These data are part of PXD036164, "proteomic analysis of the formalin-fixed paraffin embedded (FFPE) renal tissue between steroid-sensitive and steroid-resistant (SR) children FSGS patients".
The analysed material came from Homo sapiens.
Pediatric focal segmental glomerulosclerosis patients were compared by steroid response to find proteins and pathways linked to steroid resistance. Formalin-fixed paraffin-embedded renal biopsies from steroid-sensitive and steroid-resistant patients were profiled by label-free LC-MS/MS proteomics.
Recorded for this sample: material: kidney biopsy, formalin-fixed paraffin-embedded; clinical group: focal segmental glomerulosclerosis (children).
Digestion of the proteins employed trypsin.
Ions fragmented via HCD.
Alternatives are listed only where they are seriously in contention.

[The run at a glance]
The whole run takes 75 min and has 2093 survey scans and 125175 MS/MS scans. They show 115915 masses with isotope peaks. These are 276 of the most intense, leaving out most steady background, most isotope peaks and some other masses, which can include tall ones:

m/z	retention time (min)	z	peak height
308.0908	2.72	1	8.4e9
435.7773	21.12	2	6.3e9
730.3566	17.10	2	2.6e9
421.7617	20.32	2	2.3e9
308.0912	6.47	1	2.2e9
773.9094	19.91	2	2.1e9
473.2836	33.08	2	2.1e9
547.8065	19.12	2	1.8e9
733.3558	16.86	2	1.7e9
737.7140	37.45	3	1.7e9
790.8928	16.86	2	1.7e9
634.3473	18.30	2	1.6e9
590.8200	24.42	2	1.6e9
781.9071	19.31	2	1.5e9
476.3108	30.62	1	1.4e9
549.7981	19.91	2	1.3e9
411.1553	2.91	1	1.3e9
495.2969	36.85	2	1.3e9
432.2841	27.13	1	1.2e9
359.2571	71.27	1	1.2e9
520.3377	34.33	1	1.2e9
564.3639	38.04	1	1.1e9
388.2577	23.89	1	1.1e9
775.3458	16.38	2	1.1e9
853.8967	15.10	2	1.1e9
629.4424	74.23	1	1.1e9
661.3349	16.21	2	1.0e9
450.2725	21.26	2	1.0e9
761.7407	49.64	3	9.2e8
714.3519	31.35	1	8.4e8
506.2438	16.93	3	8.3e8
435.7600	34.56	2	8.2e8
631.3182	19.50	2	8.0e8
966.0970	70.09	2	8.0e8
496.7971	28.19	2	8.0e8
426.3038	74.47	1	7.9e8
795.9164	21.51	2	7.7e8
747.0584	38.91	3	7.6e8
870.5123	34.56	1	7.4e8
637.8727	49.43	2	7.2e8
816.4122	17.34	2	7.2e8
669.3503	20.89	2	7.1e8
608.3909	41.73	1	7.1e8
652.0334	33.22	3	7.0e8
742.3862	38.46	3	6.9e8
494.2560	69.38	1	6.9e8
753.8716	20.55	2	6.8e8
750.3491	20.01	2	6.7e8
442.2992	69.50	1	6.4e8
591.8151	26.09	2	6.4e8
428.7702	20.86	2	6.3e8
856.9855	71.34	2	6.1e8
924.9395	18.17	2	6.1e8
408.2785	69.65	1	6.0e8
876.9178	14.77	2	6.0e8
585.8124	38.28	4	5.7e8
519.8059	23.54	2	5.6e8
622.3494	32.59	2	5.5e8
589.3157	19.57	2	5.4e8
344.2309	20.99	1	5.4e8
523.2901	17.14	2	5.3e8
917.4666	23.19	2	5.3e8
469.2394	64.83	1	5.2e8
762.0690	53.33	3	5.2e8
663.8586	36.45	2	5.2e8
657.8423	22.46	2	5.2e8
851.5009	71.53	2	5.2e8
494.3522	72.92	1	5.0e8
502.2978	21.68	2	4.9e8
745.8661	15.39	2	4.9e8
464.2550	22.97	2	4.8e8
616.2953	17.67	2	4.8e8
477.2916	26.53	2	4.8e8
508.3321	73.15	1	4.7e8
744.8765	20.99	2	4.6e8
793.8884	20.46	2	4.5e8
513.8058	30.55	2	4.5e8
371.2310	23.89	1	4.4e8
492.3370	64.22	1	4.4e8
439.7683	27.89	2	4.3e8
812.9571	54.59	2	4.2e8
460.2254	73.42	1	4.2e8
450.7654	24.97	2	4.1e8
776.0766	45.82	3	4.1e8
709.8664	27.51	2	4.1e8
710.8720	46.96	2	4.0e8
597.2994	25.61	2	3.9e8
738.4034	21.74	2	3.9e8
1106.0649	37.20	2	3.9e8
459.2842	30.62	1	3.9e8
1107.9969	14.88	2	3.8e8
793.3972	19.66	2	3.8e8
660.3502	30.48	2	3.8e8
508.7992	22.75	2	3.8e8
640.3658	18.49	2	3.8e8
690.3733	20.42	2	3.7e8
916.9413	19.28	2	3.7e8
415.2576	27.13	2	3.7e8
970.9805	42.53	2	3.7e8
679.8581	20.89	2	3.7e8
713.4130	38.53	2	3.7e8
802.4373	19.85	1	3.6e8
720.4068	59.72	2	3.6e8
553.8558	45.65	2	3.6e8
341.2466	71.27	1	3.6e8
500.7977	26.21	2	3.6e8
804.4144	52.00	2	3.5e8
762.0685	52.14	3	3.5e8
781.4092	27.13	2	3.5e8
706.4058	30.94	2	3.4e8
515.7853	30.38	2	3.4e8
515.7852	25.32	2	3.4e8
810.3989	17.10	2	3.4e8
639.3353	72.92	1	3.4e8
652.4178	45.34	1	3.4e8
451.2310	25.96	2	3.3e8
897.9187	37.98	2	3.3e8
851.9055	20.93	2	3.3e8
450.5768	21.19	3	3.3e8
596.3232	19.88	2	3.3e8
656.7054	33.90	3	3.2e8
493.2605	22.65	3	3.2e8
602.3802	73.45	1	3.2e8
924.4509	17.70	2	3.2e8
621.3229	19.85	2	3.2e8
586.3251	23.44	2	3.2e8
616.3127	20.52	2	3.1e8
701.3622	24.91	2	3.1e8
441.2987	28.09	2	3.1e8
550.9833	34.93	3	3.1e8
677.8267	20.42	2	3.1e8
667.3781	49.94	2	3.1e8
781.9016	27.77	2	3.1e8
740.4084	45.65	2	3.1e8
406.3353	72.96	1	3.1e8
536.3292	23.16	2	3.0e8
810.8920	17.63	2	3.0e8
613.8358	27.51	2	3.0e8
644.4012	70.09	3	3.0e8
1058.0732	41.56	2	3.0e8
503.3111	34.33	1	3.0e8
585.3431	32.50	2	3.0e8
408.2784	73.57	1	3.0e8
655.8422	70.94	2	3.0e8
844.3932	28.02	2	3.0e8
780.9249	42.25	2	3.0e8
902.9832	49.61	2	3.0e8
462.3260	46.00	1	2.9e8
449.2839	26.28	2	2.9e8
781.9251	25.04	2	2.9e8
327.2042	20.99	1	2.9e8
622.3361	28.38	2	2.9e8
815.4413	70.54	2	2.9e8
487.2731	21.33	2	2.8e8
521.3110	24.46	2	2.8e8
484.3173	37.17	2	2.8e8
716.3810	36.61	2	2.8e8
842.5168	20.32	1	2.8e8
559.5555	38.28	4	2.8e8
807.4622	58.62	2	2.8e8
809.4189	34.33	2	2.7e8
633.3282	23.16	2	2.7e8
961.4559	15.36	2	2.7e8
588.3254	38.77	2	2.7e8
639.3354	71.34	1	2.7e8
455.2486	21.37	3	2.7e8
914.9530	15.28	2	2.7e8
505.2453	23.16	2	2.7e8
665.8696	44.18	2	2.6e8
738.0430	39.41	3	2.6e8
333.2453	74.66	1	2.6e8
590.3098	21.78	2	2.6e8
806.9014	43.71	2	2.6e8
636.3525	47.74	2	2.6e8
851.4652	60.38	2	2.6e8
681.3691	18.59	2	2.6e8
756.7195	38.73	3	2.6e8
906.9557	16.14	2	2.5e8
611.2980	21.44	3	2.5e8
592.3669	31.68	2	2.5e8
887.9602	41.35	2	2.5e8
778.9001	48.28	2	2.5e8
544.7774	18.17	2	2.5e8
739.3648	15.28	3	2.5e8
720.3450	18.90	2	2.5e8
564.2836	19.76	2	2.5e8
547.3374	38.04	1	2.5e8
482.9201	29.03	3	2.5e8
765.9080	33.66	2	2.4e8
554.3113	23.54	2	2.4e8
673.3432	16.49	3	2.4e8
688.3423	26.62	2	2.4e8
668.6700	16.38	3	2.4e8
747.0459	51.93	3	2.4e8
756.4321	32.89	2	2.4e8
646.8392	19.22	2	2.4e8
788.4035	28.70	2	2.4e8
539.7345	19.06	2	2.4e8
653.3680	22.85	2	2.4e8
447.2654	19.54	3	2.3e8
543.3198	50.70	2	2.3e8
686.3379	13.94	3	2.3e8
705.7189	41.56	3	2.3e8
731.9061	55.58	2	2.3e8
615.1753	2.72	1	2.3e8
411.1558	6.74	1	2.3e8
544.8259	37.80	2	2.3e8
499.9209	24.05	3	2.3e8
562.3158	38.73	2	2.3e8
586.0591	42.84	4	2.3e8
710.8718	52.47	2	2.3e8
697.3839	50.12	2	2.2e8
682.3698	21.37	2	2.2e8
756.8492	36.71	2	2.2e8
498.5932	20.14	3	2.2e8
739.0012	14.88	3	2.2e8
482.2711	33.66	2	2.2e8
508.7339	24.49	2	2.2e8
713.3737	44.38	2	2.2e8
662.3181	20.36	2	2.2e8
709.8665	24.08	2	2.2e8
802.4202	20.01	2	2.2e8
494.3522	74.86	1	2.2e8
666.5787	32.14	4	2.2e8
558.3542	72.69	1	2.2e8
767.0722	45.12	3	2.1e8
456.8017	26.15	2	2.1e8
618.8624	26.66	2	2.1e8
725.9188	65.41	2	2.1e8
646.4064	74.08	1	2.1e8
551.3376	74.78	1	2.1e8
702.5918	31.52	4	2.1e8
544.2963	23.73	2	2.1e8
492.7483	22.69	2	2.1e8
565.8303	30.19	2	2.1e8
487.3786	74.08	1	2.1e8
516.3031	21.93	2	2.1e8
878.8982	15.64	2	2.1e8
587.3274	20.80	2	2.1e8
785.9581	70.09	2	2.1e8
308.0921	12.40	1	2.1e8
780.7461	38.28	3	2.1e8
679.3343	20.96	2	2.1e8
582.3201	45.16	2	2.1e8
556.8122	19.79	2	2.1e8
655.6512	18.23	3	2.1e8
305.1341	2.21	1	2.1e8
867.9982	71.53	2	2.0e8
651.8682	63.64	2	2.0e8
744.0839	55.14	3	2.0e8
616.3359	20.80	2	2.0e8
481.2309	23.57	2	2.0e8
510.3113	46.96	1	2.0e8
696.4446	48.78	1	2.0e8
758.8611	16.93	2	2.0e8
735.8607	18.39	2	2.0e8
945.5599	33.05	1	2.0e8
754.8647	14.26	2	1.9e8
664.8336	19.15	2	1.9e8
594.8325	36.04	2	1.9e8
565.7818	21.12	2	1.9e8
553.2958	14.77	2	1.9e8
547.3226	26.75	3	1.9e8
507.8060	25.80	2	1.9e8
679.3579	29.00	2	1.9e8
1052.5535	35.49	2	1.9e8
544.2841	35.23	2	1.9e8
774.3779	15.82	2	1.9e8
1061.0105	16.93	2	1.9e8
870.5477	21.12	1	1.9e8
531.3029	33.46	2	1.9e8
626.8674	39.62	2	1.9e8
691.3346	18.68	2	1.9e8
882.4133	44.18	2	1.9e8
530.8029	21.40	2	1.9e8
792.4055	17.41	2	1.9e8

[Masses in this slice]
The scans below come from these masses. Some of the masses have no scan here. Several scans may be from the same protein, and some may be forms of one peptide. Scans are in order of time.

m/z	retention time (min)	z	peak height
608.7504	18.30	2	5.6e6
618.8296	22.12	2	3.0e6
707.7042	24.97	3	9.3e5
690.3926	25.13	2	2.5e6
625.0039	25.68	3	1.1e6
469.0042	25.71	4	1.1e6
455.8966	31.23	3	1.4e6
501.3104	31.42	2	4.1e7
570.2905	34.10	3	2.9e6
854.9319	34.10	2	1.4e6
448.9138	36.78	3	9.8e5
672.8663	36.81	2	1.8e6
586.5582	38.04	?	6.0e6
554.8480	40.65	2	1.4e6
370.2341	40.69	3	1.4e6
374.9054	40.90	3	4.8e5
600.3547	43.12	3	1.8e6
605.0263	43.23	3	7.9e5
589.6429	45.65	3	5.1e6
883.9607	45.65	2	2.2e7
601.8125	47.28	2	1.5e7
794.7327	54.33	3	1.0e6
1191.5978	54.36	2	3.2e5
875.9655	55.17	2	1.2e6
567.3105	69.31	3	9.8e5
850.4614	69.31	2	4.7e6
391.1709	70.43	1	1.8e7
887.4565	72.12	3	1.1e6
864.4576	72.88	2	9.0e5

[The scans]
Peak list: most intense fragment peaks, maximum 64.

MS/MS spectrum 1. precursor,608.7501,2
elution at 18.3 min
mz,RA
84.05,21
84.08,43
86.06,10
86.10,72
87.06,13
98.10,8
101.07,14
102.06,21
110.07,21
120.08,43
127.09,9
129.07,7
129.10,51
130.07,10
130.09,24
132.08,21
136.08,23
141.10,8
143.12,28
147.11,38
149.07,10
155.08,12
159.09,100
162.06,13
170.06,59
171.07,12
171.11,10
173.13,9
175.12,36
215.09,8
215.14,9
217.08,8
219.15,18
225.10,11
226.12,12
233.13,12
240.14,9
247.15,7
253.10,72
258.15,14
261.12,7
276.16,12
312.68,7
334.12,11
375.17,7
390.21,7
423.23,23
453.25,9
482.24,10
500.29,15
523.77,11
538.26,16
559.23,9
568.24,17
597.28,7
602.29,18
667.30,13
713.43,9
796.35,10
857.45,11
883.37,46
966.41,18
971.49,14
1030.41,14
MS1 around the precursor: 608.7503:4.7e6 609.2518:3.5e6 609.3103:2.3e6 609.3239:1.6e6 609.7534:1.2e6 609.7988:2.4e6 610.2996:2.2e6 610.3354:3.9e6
Fragment matches:
y1 +K	147.11
y2 +E	276.16
y3 +F	423.23
y4 +D	538.26
y5 +E	667.30
y6 +E	796.35
y7 +S	883.37
y8 +M[Oxidation]	1030.41
b2 +WM[Oxidation]	334.12
y1-H2O	129.10
y1-NH3	130.09
y2-H2O	258.15
y8-CH4SO	966.41
imm(E-H2O)	84.05
imm(K-NH3)	84.08
imm(E)	102.06
imm(F)	120.08
imm(W)	159.09
Possible identities:
  WM[Oxidation]SEEDFEK (firm, 99%)

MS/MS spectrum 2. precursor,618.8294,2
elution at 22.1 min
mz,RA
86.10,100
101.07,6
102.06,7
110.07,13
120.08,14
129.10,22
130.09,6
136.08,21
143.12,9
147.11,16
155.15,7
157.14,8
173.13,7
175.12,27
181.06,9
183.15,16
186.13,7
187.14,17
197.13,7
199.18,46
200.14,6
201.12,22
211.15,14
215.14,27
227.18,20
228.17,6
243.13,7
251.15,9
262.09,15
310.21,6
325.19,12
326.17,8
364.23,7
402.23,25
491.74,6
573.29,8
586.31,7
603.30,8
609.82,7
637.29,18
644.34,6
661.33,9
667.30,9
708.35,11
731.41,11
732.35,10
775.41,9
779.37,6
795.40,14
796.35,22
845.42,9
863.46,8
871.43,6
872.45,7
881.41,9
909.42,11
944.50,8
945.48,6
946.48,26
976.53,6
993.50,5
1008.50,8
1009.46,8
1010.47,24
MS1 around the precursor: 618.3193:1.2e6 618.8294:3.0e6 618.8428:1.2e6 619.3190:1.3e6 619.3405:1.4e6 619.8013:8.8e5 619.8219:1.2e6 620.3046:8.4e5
Fragment matches:
y1 +K	147.11
y5	667.30
y6 +E	796.35
y7 +L	909.42
y8 +T	1010.47
b2 +LI	227.18
y1-H2O	129.10
y1-NH3	130.09
y5-CH4SO	603.30
y8-CH4SO	946.48
b3-H2O	310.21
a2	199.18
parent-H2O^2+	609.82
imm(L/I)	86.10
imm(E)	102.06
Possible identities:
  LITLEEE[Methyl]M[Oxidation]TK (tentative, 45%)
  LITLEE[Methyl]EM[Oxidation]TK (tentative, 45%)
  none of these (speculative, 10%)

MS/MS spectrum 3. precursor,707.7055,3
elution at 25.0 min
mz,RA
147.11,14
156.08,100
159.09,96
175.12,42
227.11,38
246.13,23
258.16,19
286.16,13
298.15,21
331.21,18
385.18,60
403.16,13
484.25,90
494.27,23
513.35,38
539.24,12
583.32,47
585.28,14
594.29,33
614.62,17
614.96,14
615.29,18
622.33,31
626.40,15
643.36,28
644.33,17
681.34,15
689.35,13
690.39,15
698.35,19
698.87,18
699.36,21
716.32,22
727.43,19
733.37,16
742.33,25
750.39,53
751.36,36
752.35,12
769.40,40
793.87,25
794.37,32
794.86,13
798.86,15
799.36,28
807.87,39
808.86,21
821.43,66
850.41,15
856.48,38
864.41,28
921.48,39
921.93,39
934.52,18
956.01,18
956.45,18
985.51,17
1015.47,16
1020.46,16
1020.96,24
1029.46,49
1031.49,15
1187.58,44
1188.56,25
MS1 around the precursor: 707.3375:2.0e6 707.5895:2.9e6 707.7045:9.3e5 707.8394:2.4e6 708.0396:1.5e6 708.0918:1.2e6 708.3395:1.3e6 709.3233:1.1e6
Fragment matches:
y1 +R	175.12
y3 +GV	331.21
y4 +Y	494.27
y5 +Q	622.33
y6 +Q	750.39
y7 +A	821.43
y8 +L	934.52
b6	626.40
b7 +T	727.43
b8 +E	856.48
b11 +ESD	1187.58
b11^2+	594.29
y6-NH3	733.37
b9-H2O^2+	484.25
b11-H2O^2+	585.28
Possible identities:
  LAK[Dimethyl]VDATEESDLAQQYGVR (fair, 80%)
  none of these (speculative, 20%)

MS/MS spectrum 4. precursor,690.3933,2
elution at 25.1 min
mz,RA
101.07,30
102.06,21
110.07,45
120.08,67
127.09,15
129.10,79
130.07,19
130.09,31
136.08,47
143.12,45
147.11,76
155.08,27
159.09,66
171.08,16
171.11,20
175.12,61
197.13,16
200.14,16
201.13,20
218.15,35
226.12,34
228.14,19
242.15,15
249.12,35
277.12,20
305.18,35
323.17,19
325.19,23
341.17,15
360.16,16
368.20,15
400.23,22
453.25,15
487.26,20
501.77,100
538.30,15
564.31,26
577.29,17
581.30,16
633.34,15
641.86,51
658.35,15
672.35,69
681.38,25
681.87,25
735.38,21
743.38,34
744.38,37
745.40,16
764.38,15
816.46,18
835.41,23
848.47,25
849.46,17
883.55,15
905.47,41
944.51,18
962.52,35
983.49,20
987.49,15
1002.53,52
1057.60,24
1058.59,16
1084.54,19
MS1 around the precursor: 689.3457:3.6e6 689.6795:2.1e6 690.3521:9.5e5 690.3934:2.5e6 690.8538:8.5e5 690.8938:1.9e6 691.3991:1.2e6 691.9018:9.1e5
Fragment matches:
y1 +K	147.11
y2 +A	218.15
y3 +S	305.18
y8	816.46
y9 +Q	944.51
y10 +L	1057.60
y12^2+ +PQ	641.86
b3 +PPQ	323.17
b5 +LQ	564.31
b7 +NG	735.38
b8 +L	848.47
b9 +N	962.52
y1-H2O	129.10
y1-NH3	130.09
y2-H2O	200.14
y2-NH3	201.13
y12-NH3^2+	633.34
parent-H2O^2+	681.38
parent-NH3^2+	681.87
int. PQLQN	581.30
imm(Q)	101.07
Possible identities:
  PPQLQNGLNLSAK (firm, 99%)

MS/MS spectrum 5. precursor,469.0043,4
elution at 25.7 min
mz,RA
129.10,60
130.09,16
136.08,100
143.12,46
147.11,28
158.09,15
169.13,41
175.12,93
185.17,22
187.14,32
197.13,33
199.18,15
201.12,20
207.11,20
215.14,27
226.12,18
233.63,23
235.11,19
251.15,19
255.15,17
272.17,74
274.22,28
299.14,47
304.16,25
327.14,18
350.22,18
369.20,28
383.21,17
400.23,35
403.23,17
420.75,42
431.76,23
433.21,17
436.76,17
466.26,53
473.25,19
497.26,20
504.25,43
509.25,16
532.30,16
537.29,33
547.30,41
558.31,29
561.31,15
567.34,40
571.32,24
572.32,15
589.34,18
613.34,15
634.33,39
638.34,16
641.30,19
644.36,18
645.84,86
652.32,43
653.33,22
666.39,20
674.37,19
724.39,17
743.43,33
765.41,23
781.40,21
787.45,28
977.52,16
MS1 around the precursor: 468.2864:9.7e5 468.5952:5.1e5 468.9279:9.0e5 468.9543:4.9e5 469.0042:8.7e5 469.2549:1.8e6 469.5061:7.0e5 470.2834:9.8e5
Fragment matches:
y1 +R	175.12
y2 +P	272.17
y3 +Q	400.23
y4 +F	547.30
y5 +S	634.33
y6 +F	781.40
y8 +PV	977.52
b3 +VLH	350.22
b4 +M[Oxidation]	497.26
b6 +VG	653.33
y1-NH3	158.09
y2-NH3	255.15
y3-NH3	383.21
a2	185.17
Possible identities:
  VLHM[Oxidation]VGDKPVFSFQPR (firm, 99%)

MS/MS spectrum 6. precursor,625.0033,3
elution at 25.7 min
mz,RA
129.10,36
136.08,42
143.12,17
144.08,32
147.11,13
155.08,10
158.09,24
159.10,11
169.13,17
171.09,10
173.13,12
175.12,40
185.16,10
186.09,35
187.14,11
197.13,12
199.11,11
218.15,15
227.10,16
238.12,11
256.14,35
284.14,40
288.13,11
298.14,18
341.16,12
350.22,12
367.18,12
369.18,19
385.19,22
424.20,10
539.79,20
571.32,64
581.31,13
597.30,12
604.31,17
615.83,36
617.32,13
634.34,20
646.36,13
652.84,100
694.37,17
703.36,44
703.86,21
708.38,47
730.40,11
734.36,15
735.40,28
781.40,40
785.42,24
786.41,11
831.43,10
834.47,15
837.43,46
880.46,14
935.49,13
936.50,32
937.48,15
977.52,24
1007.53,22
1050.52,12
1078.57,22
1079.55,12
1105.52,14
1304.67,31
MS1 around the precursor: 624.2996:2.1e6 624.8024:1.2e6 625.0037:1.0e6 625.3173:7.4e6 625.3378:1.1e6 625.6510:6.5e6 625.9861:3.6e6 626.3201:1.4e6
Same neutral mass as scan 5, at another charge and at about the same time. Recurring here: scan 5's b3, y1, y5, y6 and y8.
Fragment matches:
y1 +R	175.12
y5	634.34
y6 +F	781.40
y7 +V	880.46
y8 +P	977.52
b3 +VLH	350.22
y1-NH3	158.09
a2	185.16
Possible identities:
  VLHM[Oxidation]VGDKPVFSFQPR (good, 90%)

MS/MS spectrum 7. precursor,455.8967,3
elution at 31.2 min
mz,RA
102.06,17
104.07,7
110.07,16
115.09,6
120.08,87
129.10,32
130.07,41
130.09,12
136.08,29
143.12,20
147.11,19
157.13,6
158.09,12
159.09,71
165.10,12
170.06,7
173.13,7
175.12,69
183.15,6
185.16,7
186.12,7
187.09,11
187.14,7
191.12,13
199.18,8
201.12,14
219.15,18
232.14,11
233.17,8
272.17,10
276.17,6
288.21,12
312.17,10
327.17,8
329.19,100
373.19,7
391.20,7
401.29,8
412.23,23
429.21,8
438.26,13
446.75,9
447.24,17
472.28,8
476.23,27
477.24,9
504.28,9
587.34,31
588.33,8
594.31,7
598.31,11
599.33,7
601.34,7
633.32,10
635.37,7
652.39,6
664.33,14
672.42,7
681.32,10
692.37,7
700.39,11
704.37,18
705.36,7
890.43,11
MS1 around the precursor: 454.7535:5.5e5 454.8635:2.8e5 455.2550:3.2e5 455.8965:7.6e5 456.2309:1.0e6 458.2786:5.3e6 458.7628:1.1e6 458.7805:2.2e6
Fragment matches:
y1 +R	175.12
y2 +G	232.14
y3 +P	329.19
y3^2+	165.10
y4 +M[Oxidation]	476.23
b2 +KF	276.17
b3 +D	391.20
b4 +I	504.28
b5 +E	633.32
b6 +A	704.37
b7 +W	890.43
y1-NH3	158.09
y3-NH3	312.17
y4-CH4SO	412.23
y5-CH4SO	598.31
b3-H2O	373.19
imm(E)	102.06
imm(F)	120.08
imm(W)	159.09
Possible identities:
  KFDIEAWM[Oxidation]PGR (firm, 99%)

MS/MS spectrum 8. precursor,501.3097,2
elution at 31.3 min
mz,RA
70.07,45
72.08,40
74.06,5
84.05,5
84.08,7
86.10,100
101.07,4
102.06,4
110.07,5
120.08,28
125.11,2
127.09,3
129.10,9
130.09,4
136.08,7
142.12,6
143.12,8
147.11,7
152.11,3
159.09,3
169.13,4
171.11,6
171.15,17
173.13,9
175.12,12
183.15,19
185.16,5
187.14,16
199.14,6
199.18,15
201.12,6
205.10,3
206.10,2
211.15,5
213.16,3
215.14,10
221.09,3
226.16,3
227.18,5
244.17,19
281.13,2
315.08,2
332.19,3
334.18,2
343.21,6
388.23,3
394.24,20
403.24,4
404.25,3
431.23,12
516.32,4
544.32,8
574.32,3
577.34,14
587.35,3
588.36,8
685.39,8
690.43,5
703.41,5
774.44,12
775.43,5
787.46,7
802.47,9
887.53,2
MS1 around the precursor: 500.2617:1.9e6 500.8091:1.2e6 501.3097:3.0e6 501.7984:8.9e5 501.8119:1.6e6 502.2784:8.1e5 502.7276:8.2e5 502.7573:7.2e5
Fragment matches:
y1 +K	147.11
y2 +P	244.17
y5 +GYI	577.34
y6 +I	690.43
y7 +P	787.46
y7^2+	394.24
b2 +LT	215.14
y1-H2O	129.10
y1-NH3	130.09
y2-H2O	226.16
a2	187.14
int. IG-CO	143.12
int. IG	171.11
int. PI-CO	183.15
int. PI	211.15
int. GY	221.09
int. IGY	334.18
int. PIGY	431.23
int. PIGYI	544.32
imm(P)	70.07
imm(T)	74.06
imm(K-NH3)	84.08
imm(L/I)	86.10
imm(Y)	136.08
Possible identities:
  LTPIGYIPK (firm, 99%)
Probably co-isolated: ILSLLEGQK (2+), giving b2 227.18, y3 332.19, y5 574.32, y7 774.44, y8 887.53

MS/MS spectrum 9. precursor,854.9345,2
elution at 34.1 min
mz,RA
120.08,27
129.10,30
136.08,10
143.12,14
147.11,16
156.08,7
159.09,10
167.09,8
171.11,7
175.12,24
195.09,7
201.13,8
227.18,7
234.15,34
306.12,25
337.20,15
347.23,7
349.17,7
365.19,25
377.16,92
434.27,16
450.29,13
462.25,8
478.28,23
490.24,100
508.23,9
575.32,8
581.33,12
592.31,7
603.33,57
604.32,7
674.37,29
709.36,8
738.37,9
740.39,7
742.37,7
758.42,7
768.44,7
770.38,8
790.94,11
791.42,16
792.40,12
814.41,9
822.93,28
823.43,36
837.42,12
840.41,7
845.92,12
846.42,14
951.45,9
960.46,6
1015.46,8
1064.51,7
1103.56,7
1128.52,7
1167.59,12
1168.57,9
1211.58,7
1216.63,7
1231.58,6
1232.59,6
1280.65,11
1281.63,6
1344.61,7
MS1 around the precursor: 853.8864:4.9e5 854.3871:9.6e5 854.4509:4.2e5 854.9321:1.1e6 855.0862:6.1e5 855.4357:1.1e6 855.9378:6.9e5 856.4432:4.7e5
Fragment matches:
y1 +K	147.11
y2 +S	234.15
y3 +I	347.23
y4 +S	434.27
y5 +F	581.33
y10	1231.58
b2 +GL	171.11
b4 +GH	365.19
b5 +I	478.28
b9^2+	508.23
b10 +L	1128.52
b13^2+ +FSI	738.37
y1-H2O	129.10
y10-CH4SO	1167.59
b12-H2O	1344.61
a2	143.12
a4	337.20
a5	450.29
parent-CH4SO^2+	822.93
parent-H2O^2+	845.92
parent-NH3^2+	846.42
imm(F)	120.08
parent-CH4SO^2+ iso1	823.43
y10 iso1	1232.59
Possible identities:
  GLGHINM[Oxidation]M[Oxidation]ELFSISK (firm, 99%)

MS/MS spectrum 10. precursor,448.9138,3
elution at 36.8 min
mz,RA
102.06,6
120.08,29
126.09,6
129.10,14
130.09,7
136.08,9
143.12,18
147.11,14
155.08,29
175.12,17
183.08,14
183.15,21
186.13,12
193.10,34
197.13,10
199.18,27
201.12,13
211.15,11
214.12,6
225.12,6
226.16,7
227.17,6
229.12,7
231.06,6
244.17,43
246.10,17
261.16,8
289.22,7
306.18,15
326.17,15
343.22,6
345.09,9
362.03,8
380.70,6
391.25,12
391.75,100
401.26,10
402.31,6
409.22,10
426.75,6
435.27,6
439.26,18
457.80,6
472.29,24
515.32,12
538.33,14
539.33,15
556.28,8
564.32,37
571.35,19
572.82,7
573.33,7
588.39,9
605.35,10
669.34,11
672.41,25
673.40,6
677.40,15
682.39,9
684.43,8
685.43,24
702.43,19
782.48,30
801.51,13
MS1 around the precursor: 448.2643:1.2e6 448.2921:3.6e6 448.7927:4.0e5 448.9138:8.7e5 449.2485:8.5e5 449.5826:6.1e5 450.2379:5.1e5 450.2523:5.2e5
Fragment matches:
y1 +K	147.11
y2 +K[Methyl]	289.22
y3 +L	402.31
y4 +W	588.39
y5 +N	702.43
y6 +V	801.51
y6^2+	401.26
y7^2+ +I	457.80
y9^2+ +DD	572.82
y1-H2O	129.10
y1-NH3	130.09
y4-NH3	571.35
y9-NH3^2+	564.32
b2-H2O	183.08
a1	102.06
Possible identities:
  EADDIVNWLK[Methyl]K (good, 90%)

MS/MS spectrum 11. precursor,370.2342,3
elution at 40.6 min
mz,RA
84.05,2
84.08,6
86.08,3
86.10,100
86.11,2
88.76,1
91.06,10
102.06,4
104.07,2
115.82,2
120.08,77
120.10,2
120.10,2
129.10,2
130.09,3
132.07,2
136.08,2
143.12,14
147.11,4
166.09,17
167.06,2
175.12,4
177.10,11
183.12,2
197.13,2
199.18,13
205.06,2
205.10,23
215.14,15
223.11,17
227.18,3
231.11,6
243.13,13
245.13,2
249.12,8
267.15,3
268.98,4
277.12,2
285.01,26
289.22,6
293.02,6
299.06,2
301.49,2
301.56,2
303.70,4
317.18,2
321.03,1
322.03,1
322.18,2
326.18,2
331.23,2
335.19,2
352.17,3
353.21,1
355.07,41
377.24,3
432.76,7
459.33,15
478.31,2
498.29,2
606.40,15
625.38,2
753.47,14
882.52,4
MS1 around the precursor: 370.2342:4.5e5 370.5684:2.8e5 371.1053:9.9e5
Fragment matches:
y1 +K	147.11
y2 +K[Methyl]	289.22
y4 +GL	459.33
y5 +F	606.40
y5^2+	303.70
y6 +F	753.47
y6^2+	377.24
y7 +E	882.52
b2 +IL	227.18
y1-H2O	129.10
y1-NH3	130.09
y7-H2O^2+	432.76
a2	199.18
int. FG-CO	177.10
int. FG	205.10
int. LE-CO	215.14
int. LE	243.13
int. EF-CO	249.12
int. EF	277.12
imm(E-H2O)	84.05
imm(K-NH3)	84.08
imm(L/I)	86.10
imm(E)	102.06
imm(F)	120.08
Possible identities:
  ILEFFGLK[Methyl]K (good, 90%)

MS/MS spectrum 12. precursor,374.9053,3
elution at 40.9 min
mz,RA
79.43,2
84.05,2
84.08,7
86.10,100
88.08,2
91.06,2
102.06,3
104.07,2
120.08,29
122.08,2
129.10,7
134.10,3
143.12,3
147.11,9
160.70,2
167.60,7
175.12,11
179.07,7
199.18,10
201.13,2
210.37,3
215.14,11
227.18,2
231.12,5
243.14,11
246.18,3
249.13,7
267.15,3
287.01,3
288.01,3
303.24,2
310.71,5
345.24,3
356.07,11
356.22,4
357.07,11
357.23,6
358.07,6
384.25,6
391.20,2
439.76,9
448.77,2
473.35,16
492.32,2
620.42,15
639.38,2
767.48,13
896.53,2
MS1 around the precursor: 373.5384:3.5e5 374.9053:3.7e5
Relative to scan 11, the neutral mass is about 14.01 Da heavier. Recurring here: scan 11's b2 and y1. Moved by the same mass, divided by the ion's charge: scan 11's y2 to 303.24, y4 to 473.35, y5 to 620.42, y5^2+ to 310.71, y6 to 767.48.
Fragment matches:
y1 +K	147.11
y2 +K[Dimethyl]	303.24
y4 +GL	473.35
y5 +F	620.42
y5^2+	310.71
y6 +F	767.48
y6^2+	384.25
y7 +E	896.53
y7^2+	448.77
b2 +IL	227.18
b3 +E	356.22
y1-H2O	129.10
y7-H2O^2+	439.76
a2	199.18
int. LE-CO	215.14
int. LE	243.14
imm(E-H2O)	84.05
imm(K-NH3)	84.08
imm(L/I)	86.10
imm(E)	102.06
imm(F)	120.08
Possible identities:
  ILEFFGLK[Dimethyl]K (good, 90%)

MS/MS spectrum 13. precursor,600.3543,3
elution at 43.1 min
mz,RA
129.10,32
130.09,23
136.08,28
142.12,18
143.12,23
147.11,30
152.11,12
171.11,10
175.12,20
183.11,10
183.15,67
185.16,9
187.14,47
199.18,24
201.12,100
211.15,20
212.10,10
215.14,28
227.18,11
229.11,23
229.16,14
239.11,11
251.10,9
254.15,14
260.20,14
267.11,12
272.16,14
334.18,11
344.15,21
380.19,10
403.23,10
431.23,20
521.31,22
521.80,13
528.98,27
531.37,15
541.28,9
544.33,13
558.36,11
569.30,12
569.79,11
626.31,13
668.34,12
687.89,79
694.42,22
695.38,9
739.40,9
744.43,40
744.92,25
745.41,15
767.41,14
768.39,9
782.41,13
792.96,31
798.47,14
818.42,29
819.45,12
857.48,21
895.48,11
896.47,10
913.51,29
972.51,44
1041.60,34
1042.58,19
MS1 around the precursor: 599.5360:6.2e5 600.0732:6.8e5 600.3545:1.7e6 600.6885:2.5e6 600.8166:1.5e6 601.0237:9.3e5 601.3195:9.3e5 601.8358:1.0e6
Fragment matches:
y1 +K	147.11
y2 +L	260.20
y5 +ALN	558.36
y9	1041.60
y9^2+	521.31
y12^2+ +GYI	687.89
y13^2+ +I	744.43
y14^2+ +P	792.96
y14^3+	528.98
b2 +LT	215.14
y1-H2O	129.10
y1-NH3	130.09
a2	187.14
int. IGY	334.18
int. PIGY	431.23
imm(Y)	136.08
Possible identities:
  LTPIGYIPK[Methyl]EDALNLK (speculative, 25%)
  LTPIGYIPKE[Methyl]DALNLK (speculative, 10%)
  LTPIGYIPKED[Methyl]ALNLK (speculative, 5%)
  none of these (tentative, 60%)

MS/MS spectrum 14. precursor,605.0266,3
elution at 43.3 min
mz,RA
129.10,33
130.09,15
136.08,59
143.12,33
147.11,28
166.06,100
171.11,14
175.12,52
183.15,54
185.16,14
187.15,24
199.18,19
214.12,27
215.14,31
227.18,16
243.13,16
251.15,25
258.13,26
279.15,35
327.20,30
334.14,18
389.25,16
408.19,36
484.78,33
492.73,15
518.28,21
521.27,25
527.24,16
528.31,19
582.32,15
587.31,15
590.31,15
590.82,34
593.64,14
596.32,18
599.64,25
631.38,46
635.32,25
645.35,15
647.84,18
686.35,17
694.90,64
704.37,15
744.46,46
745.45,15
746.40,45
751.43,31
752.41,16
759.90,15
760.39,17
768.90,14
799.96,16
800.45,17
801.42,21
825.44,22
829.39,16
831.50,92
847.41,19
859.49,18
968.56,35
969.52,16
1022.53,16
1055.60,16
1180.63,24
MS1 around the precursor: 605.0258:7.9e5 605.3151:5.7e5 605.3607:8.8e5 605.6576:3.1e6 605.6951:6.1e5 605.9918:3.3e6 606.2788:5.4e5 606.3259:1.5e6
Fragment matches:
y1 +K	147.11
y9	1055.60
y9^2+	528.31
y12^2+ +GYI	694.90
y13^2+ +I	751.43
y14^2+ +P	799.96
b2 +LT	215.14
b6	645.35
y1-H2O	129.10
y1-NH3	130.09
a2	187.15
imm(Y)	136.08
Possible identities:
  LTPIGYIPK[Dimethyl]EDALNLK (speculative, 35%)
  none of these (fair, 65%)

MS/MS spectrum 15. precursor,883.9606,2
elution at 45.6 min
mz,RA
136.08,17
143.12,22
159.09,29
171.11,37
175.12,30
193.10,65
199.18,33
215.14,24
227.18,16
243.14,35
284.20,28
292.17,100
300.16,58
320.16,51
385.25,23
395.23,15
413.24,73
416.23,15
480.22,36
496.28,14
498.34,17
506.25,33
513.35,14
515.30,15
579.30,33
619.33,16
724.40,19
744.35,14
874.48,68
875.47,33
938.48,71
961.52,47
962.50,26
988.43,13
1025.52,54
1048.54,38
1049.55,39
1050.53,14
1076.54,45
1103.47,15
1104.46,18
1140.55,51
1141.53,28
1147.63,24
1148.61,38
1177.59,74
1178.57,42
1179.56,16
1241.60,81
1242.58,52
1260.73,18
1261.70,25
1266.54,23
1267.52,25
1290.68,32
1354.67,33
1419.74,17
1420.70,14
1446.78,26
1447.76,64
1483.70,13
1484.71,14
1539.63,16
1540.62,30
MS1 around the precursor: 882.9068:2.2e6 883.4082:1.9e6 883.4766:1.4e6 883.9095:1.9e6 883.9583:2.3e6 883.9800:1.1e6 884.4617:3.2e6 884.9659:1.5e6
Fragment matches:
y1 +R	175.12
y4 +ASM[Oxidation]	480.22
y5 +V	579.30
y8 +PYV	938.48
y9 +S	1025.52
y10 +D	1140.55
y11 +T	1241.60
y12 +L	1354.67
y13 +E	1483.70
b2 +IG	171.11
b3 +I	284.20
b4 +E	413.24
y4-CH4SO	416.23
y5-CH4SO	515.30
y8-CH4SO	874.48
y9-CH4SO	961.52
y10-CH4SO	1076.54
y11-CH4SO	1177.59
b4-H2O	395.23
b7-H2O	724.40
a2	143.12
a4	385.25
int. GIE	300.16
imm(Y)	136.08
y13 iso1	1484.71
Possible identities:
  IGIELTDSPYVVASM[Oxidation]R (firm, 99%)

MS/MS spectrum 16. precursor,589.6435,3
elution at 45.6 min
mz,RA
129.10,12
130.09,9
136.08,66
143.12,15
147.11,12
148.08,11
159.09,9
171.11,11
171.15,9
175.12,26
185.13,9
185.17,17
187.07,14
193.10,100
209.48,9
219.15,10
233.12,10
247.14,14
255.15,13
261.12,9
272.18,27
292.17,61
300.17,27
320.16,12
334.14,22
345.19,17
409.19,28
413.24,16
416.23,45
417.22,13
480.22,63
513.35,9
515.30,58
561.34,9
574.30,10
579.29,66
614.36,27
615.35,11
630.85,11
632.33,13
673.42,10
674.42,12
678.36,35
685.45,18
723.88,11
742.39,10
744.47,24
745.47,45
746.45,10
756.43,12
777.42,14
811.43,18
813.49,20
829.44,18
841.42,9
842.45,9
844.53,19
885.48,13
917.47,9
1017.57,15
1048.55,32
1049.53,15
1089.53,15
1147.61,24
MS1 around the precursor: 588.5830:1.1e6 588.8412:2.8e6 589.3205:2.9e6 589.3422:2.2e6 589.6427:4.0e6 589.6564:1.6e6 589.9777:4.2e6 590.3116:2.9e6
The same neutral mass as scan 15, in a different charge state and at about the same time. Shared peaks include scan 15's b2, b4, y1, y4 and y5.
Fragment matches:
y1 +R	175.12
y3 +SM[Oxidation]	409.19
y4 +A	480.22
y5 +V	579.29
y6 +V	678.36
y7 +Y	841.42
b2 +IG	171.11
b4 +IE	413.24
b7 +LTD	742.39
b8 +S	829.44
b10 +PY	1089.53
y3-CH4SO	345.19
y4-CH4SO	416.23
y6-CH4SO	614.36
b8-H2O	811.43
a2	143.12
imm(Y)	136.08
Possible identities:
  IGIELTDSPYVVASM[Oxidation]R (firm, 99%)

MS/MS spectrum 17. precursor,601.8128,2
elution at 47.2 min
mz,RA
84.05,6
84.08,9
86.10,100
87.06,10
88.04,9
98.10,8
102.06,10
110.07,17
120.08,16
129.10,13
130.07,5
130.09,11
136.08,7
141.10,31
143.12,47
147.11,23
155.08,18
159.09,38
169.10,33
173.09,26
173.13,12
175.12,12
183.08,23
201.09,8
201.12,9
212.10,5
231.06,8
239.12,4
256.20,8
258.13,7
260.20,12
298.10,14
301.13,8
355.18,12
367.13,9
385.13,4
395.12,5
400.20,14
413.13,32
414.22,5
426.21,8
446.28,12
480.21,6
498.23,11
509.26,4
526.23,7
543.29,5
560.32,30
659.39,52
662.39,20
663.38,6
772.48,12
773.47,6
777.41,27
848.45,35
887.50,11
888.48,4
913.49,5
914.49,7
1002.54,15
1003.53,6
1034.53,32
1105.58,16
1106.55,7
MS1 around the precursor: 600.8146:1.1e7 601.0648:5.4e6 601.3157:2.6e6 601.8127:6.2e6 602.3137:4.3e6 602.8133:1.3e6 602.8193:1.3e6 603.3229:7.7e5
Relative to scan 10, this peptide measures about 142.11 Da lighter. Shared peaks include that scan's y1. Moved by the same mass: that scan's y3 to 260.20 (y2 here), y4 to 446.28 (y3 here), y5 to 560.32 (y4 here), y6 to 659.39 (y5 here).
Fragment matches:
y1 +K	147.11
y2 +L	260.20
y3 +W	446.28
y4 +N	560.32
y5 +V	659.39
y6 +I	772.48
y7 +D	887.50
y8 +D	1002.54
b2 +EA	201.09
y1-H2O	129.10
y1-NH3	130.09
y4-NH3	543.29
b2-H2O	183.08
b3-H2O	298.10
b4-H2O	413.13
b5-H2O	526.23
a1	102.06
a2	173.09
int. DD	231.06
int. NW	301.13
int. VNW	400.20
imm(E-H2O)	84.05
imm(K-NH3)	84.08
imm(L/I)	86.10
imm(N)	87.06
imm(D)	88.04
imm(W)	159.09
Possible identities:
  EADDIVNWLK (firm, 99%)

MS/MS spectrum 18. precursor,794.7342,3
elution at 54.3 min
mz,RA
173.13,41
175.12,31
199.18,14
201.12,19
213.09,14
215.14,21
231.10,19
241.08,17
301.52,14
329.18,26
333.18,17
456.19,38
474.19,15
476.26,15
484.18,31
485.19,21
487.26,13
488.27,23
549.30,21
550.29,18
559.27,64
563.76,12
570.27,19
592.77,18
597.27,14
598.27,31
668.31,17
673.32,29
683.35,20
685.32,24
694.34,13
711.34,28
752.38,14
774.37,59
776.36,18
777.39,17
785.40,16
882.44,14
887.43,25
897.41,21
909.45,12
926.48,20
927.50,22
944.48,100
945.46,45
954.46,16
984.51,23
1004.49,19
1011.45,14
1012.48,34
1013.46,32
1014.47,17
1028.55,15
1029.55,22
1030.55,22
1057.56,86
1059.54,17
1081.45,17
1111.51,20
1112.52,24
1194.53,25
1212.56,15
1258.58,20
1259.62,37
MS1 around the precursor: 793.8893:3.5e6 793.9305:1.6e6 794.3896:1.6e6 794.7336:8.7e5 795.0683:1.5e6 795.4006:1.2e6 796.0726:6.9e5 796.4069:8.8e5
Fragment matches:
y3 +GEK	333.18
y5 +PE	559.27
y6 +N	673.32
y7 +T	774.37
y8 +I	887.43
y9 +G	944.48
y10 +L	1057.56
b10	1212.56
y9-H2O	926.48
b2-H2O	241.08
b4-H2O	484.18
b5-H2O	597.27
b6-H2O	668.31
b9-H2O	1081.45
b10-H2O	1194.53
a2	231.10
int. ITN	329.18
Possible identities:
  EEGWLAEHM[Oxidation]LILGITNPEGEK (good, 90%)

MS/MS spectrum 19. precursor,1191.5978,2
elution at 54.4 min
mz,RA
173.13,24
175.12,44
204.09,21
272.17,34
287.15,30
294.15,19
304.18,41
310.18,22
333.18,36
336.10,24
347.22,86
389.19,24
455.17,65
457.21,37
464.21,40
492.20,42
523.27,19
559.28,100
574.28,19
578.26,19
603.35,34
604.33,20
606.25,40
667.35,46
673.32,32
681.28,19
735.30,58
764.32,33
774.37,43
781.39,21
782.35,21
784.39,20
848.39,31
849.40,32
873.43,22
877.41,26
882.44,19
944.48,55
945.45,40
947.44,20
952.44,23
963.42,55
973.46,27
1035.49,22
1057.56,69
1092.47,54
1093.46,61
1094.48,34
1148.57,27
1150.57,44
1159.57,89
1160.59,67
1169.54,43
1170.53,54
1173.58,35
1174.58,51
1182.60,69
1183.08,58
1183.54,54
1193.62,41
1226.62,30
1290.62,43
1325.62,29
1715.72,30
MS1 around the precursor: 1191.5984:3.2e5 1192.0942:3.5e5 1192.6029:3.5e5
The same neutral mass as scan 18, in a different charge state and at about the same time. Shared peaks include scan 18's y3, y5, y6, y7, y9 and y10.
Fragment matches:
y3 +GEK	333.18
y5 +PE	559.28
y6 +N	673.32
y7 +T	774.37
y9 +GI	944.48
y10 +L	1057.56
b8	952.44
b11 +M[Oxidation]LI	1325.62
parent-H2O^2+	1182.60
parent-NH3^2+	1183.08
Possible identities:
  EEGWLAEHM[Oxidation]LILGITNPEGEK (good, 90%)

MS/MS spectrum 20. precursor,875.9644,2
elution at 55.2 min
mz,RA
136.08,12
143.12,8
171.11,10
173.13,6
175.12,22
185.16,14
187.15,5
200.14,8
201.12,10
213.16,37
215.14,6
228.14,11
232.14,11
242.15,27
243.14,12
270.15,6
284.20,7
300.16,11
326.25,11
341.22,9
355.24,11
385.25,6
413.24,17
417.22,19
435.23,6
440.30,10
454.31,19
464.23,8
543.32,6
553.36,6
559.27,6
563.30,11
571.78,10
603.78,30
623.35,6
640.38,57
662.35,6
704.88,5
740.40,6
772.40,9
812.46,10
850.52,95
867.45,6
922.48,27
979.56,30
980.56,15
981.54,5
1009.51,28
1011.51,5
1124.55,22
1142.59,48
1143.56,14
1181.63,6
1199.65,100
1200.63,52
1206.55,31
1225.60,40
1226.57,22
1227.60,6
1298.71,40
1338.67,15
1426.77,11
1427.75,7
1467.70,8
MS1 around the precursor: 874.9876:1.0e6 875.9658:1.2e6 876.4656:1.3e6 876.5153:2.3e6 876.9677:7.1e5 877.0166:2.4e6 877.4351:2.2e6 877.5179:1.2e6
Against scan 15, this peptide measures about 15.99 Da lighter. Shared peaks include that scan's b2, b3, b4 and y1. Moved by the same mass: that scan's y4 to 464.23, y5 to 563.30, y8 to 922.48, y9 to 1009.51, y10 to 1124.55.
Fragment matches:
y1 +R	175.12
y4 +ASM	464.23
y5 +V	563.30
y8 +PYV	922.48
y9 +S	1009.51
y10 +D	1124.55
y11 +T	1225.60
y12 +L	1338.67
y13 +E	1467.70
b2 +IG	171.11
b3 +I	284.20
b4 +E	413.24
b14-H2O	1427.75
a2	143.12
a4	385.25
parent-NH3^2+	867.45
imm(Y)	136.08
Possible identities:
  IGIELTDSPYVVASMR (firm, 99%)
Probably co-isolated: VLIQVGYEPLPPTIGR (2+), giving b2 213.16, y2 232.14, b3 326.25, y6 640.38, y8 850.52, y9 979.56, y11 1199.65, y12 1298.71, y13 1426.77

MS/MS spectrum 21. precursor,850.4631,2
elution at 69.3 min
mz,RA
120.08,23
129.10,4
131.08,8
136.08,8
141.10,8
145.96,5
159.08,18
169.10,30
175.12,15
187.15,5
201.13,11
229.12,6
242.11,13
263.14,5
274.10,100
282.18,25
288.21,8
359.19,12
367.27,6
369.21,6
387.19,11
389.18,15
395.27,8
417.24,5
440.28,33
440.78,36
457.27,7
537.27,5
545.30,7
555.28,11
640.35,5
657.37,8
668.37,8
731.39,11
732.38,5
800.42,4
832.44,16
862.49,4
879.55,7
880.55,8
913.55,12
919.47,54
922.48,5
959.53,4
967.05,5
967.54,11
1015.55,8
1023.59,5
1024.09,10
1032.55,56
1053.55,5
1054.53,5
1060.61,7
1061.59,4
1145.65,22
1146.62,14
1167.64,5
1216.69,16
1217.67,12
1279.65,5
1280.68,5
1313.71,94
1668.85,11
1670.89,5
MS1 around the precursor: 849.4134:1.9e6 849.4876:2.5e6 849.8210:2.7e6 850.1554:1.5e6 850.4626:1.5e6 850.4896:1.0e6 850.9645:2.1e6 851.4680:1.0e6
Fragment matches:
y1 +R	175.12
y2 +L	288.21
y3 +E	417.24
y4 +Q	545.30
y5 +W	731.39
y6 +T	832.44
y7 +S	919.47
y8 +I	1032.55
y9 +I	1145.65
y10 +A	1216.69
y11 +P	1313.71
y11^2+	657.37
b2 +SA	159.08
b3 +D	274.10
b4 +L	387.19
b6 +PA	555.28
b7 +I	668.37
b6-H2O	537.27
a2	131.08
a4	359.19
int. PA-CO	141.10
int. PA	169.10
int. IS	201.13
int. DL	229.12
int. LPA	282.18
Possible identities:
  SADLPAIISTWQELR (firm, 99%)

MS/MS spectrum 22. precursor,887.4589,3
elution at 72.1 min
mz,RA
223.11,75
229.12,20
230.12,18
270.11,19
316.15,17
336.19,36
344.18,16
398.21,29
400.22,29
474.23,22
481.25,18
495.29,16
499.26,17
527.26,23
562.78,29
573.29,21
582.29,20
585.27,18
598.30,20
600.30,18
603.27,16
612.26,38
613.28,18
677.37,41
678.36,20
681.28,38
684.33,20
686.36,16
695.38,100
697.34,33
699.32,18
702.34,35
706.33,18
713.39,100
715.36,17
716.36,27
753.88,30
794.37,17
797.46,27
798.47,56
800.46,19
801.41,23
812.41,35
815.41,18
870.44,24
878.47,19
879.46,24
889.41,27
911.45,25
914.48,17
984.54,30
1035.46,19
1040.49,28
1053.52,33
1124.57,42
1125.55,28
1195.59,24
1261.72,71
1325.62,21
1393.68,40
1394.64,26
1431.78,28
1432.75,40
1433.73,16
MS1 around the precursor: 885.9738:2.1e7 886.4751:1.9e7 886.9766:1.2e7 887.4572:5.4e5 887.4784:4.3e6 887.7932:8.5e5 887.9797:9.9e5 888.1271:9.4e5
Fragment matches:
y2 +GF	223.11
y3 +I	336.19
b5	398.21
b6 +T	499.26
b7 +T	600.30
b8 +L	713.39
b12	1053.52
b13 +A	1124.57
b14 +A	1195.59
b6-H2O	481.25
b7-H2O	582.29
b8-H2O	695.38
b16-H2O	1393.68
int. PDG	270.11
int. VES	316.15
Possible identities:
  TGPAATTLPDGAAAESLVESSEVAVIGF (good, 90%)

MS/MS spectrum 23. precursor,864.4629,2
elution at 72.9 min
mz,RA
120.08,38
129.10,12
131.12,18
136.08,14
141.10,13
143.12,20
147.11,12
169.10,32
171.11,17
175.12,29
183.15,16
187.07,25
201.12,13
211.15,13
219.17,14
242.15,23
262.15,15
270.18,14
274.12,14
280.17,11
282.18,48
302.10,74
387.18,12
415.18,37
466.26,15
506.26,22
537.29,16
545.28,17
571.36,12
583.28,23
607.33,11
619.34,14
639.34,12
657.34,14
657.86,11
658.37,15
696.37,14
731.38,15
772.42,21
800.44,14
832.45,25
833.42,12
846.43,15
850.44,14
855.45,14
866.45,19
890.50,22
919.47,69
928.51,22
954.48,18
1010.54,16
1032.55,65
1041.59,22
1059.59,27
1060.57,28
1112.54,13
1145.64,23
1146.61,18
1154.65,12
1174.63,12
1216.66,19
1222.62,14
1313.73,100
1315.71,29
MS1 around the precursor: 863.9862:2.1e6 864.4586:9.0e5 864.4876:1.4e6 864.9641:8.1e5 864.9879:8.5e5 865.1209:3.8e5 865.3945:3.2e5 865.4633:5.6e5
Against scan 21, this peptide measures about 28.00 Da heavier. The peaks in common include scan 21's y1, y5, y6, y7, y8, y9 and y11. Shifted by that mass: that scan's b2 to 187.07, b3 to 302.10, b4 to 415.18, b6 to 583.28, b7 to 696.37.
Fragment matches:
y1 +R	175.12
y5	731.38
y6 +T	832.45
y7 +S	919.47
y8 +I	1032.55
y9 +I	1145.64
y10 +A	1216.66
y11 +P	1313.73
b2 +[Formyl]-SA	187.07
b3 +D	302.10
b4 +L	415.18
b6 +PA	583.28
b7 +I	696.37
parent-H2O^2+	855.45
int. LPA	282.18
Possible identities:
  [Formyl]-SADLPAIISTWQELR (good, 90%)

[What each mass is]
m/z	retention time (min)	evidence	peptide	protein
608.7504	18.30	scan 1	WM[Oxidation]SEEDFEK	PCK1
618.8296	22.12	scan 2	LITLEEE[Methyl]M[Oxidation]TK (site uncertain)	P4HB
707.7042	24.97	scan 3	LAK[Dimethyl]VDATEESDLAQQYGVR (uncertain)	P4HB, if the peptide is right
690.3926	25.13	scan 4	PPQLQNGLNLSAK	PCK1
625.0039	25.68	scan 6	VLHM[Oxidation]VGDKPVFSFQPR	SARS2
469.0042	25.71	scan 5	VLHM[Oxidation]VGDKPVFSFQPR	SARS2
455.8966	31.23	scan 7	KFDIEAWM[Oxidation]PGR	SARS2
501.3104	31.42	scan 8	LTPIGYIPK	PCK1
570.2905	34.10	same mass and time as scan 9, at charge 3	GLGHINM[Oxidation]M[Oxidation]ELFSISK	PCK1
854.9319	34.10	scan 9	GLGHINM[Oxidation]M[Oxidation]ELFSISK	PCK1
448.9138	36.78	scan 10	EADDIVNWLK[Methyl]K	P4HB
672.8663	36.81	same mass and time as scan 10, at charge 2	EADDIVNWLK[Methyl]K	P4HB
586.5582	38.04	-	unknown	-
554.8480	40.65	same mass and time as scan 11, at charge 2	ILEFFGLK[Methyl]K	P4HB
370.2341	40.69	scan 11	ILEFFGLK[Methyl]K	P4HB
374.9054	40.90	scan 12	ILEFFGLK[Dimethyl]K	P4HB
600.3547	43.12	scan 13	LTPIGYIPK[Methyl]EDALNLK (only a guess)	PCK1, if the peptide is right
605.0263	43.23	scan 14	LTPIGYIPK[Dimethyl]EDALNLK (only a guess)	PCK1, if the peptide is right
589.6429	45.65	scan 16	IGIELTDSPYVVASM[Oxidation]R	PCK1
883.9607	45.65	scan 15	IGIELTDSPYVVASM[Oxidation]R	PCK1
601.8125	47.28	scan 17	EADDIVNWLK	P4HB
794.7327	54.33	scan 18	EEGWLAEHM[Oxidation]LILGITNPEGEK	PCK1
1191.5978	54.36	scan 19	EEGWLAEHM[Oxidation]LILGITNPEGEK	PCK1
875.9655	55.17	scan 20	IGIELTDSPYVVASMR	PCK1
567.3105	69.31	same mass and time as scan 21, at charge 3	SADLPAIISTWQELR	SARS2
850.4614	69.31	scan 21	SADLPAIISTWQELR	SARS2
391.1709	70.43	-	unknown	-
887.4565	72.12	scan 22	TGPAATTLPDGAAAESLVESSEVAVIGF	P4HB
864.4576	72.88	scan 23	[Formyl]-SADLPAIISTWQELR	SARS2

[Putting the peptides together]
- Scans 1, 4, 8, 9, 15, 16, 18, 19 and 20: 6 peptides of Phosphoenolpyruvate carboxykinase, cytosolic [GTP] (PCK1, P35558). These scans cover residues 2-14, 116-124, 156-171, 257-277, 552-560 and 568-582 of its 622 residues. Scans 13 and 14 may belong here too.
- Scans 2, 10, 11, 12, 17 and 22: 5 peptides of Protein disulfide-isomerase (P4HB, P07237). These scans cover residues 121-131, 133-160, 301-309 and 317-326 of its 508 residues. Scan 3 may belong here too.
- Scans 5, 6, 7, 21 and 23: 3 peptides of Serine--tRNA ligase, mitochondrial (SARS2, Q9NP81). These scans cover residues 83-97, 188-203 and 403-413 of its 518 residues.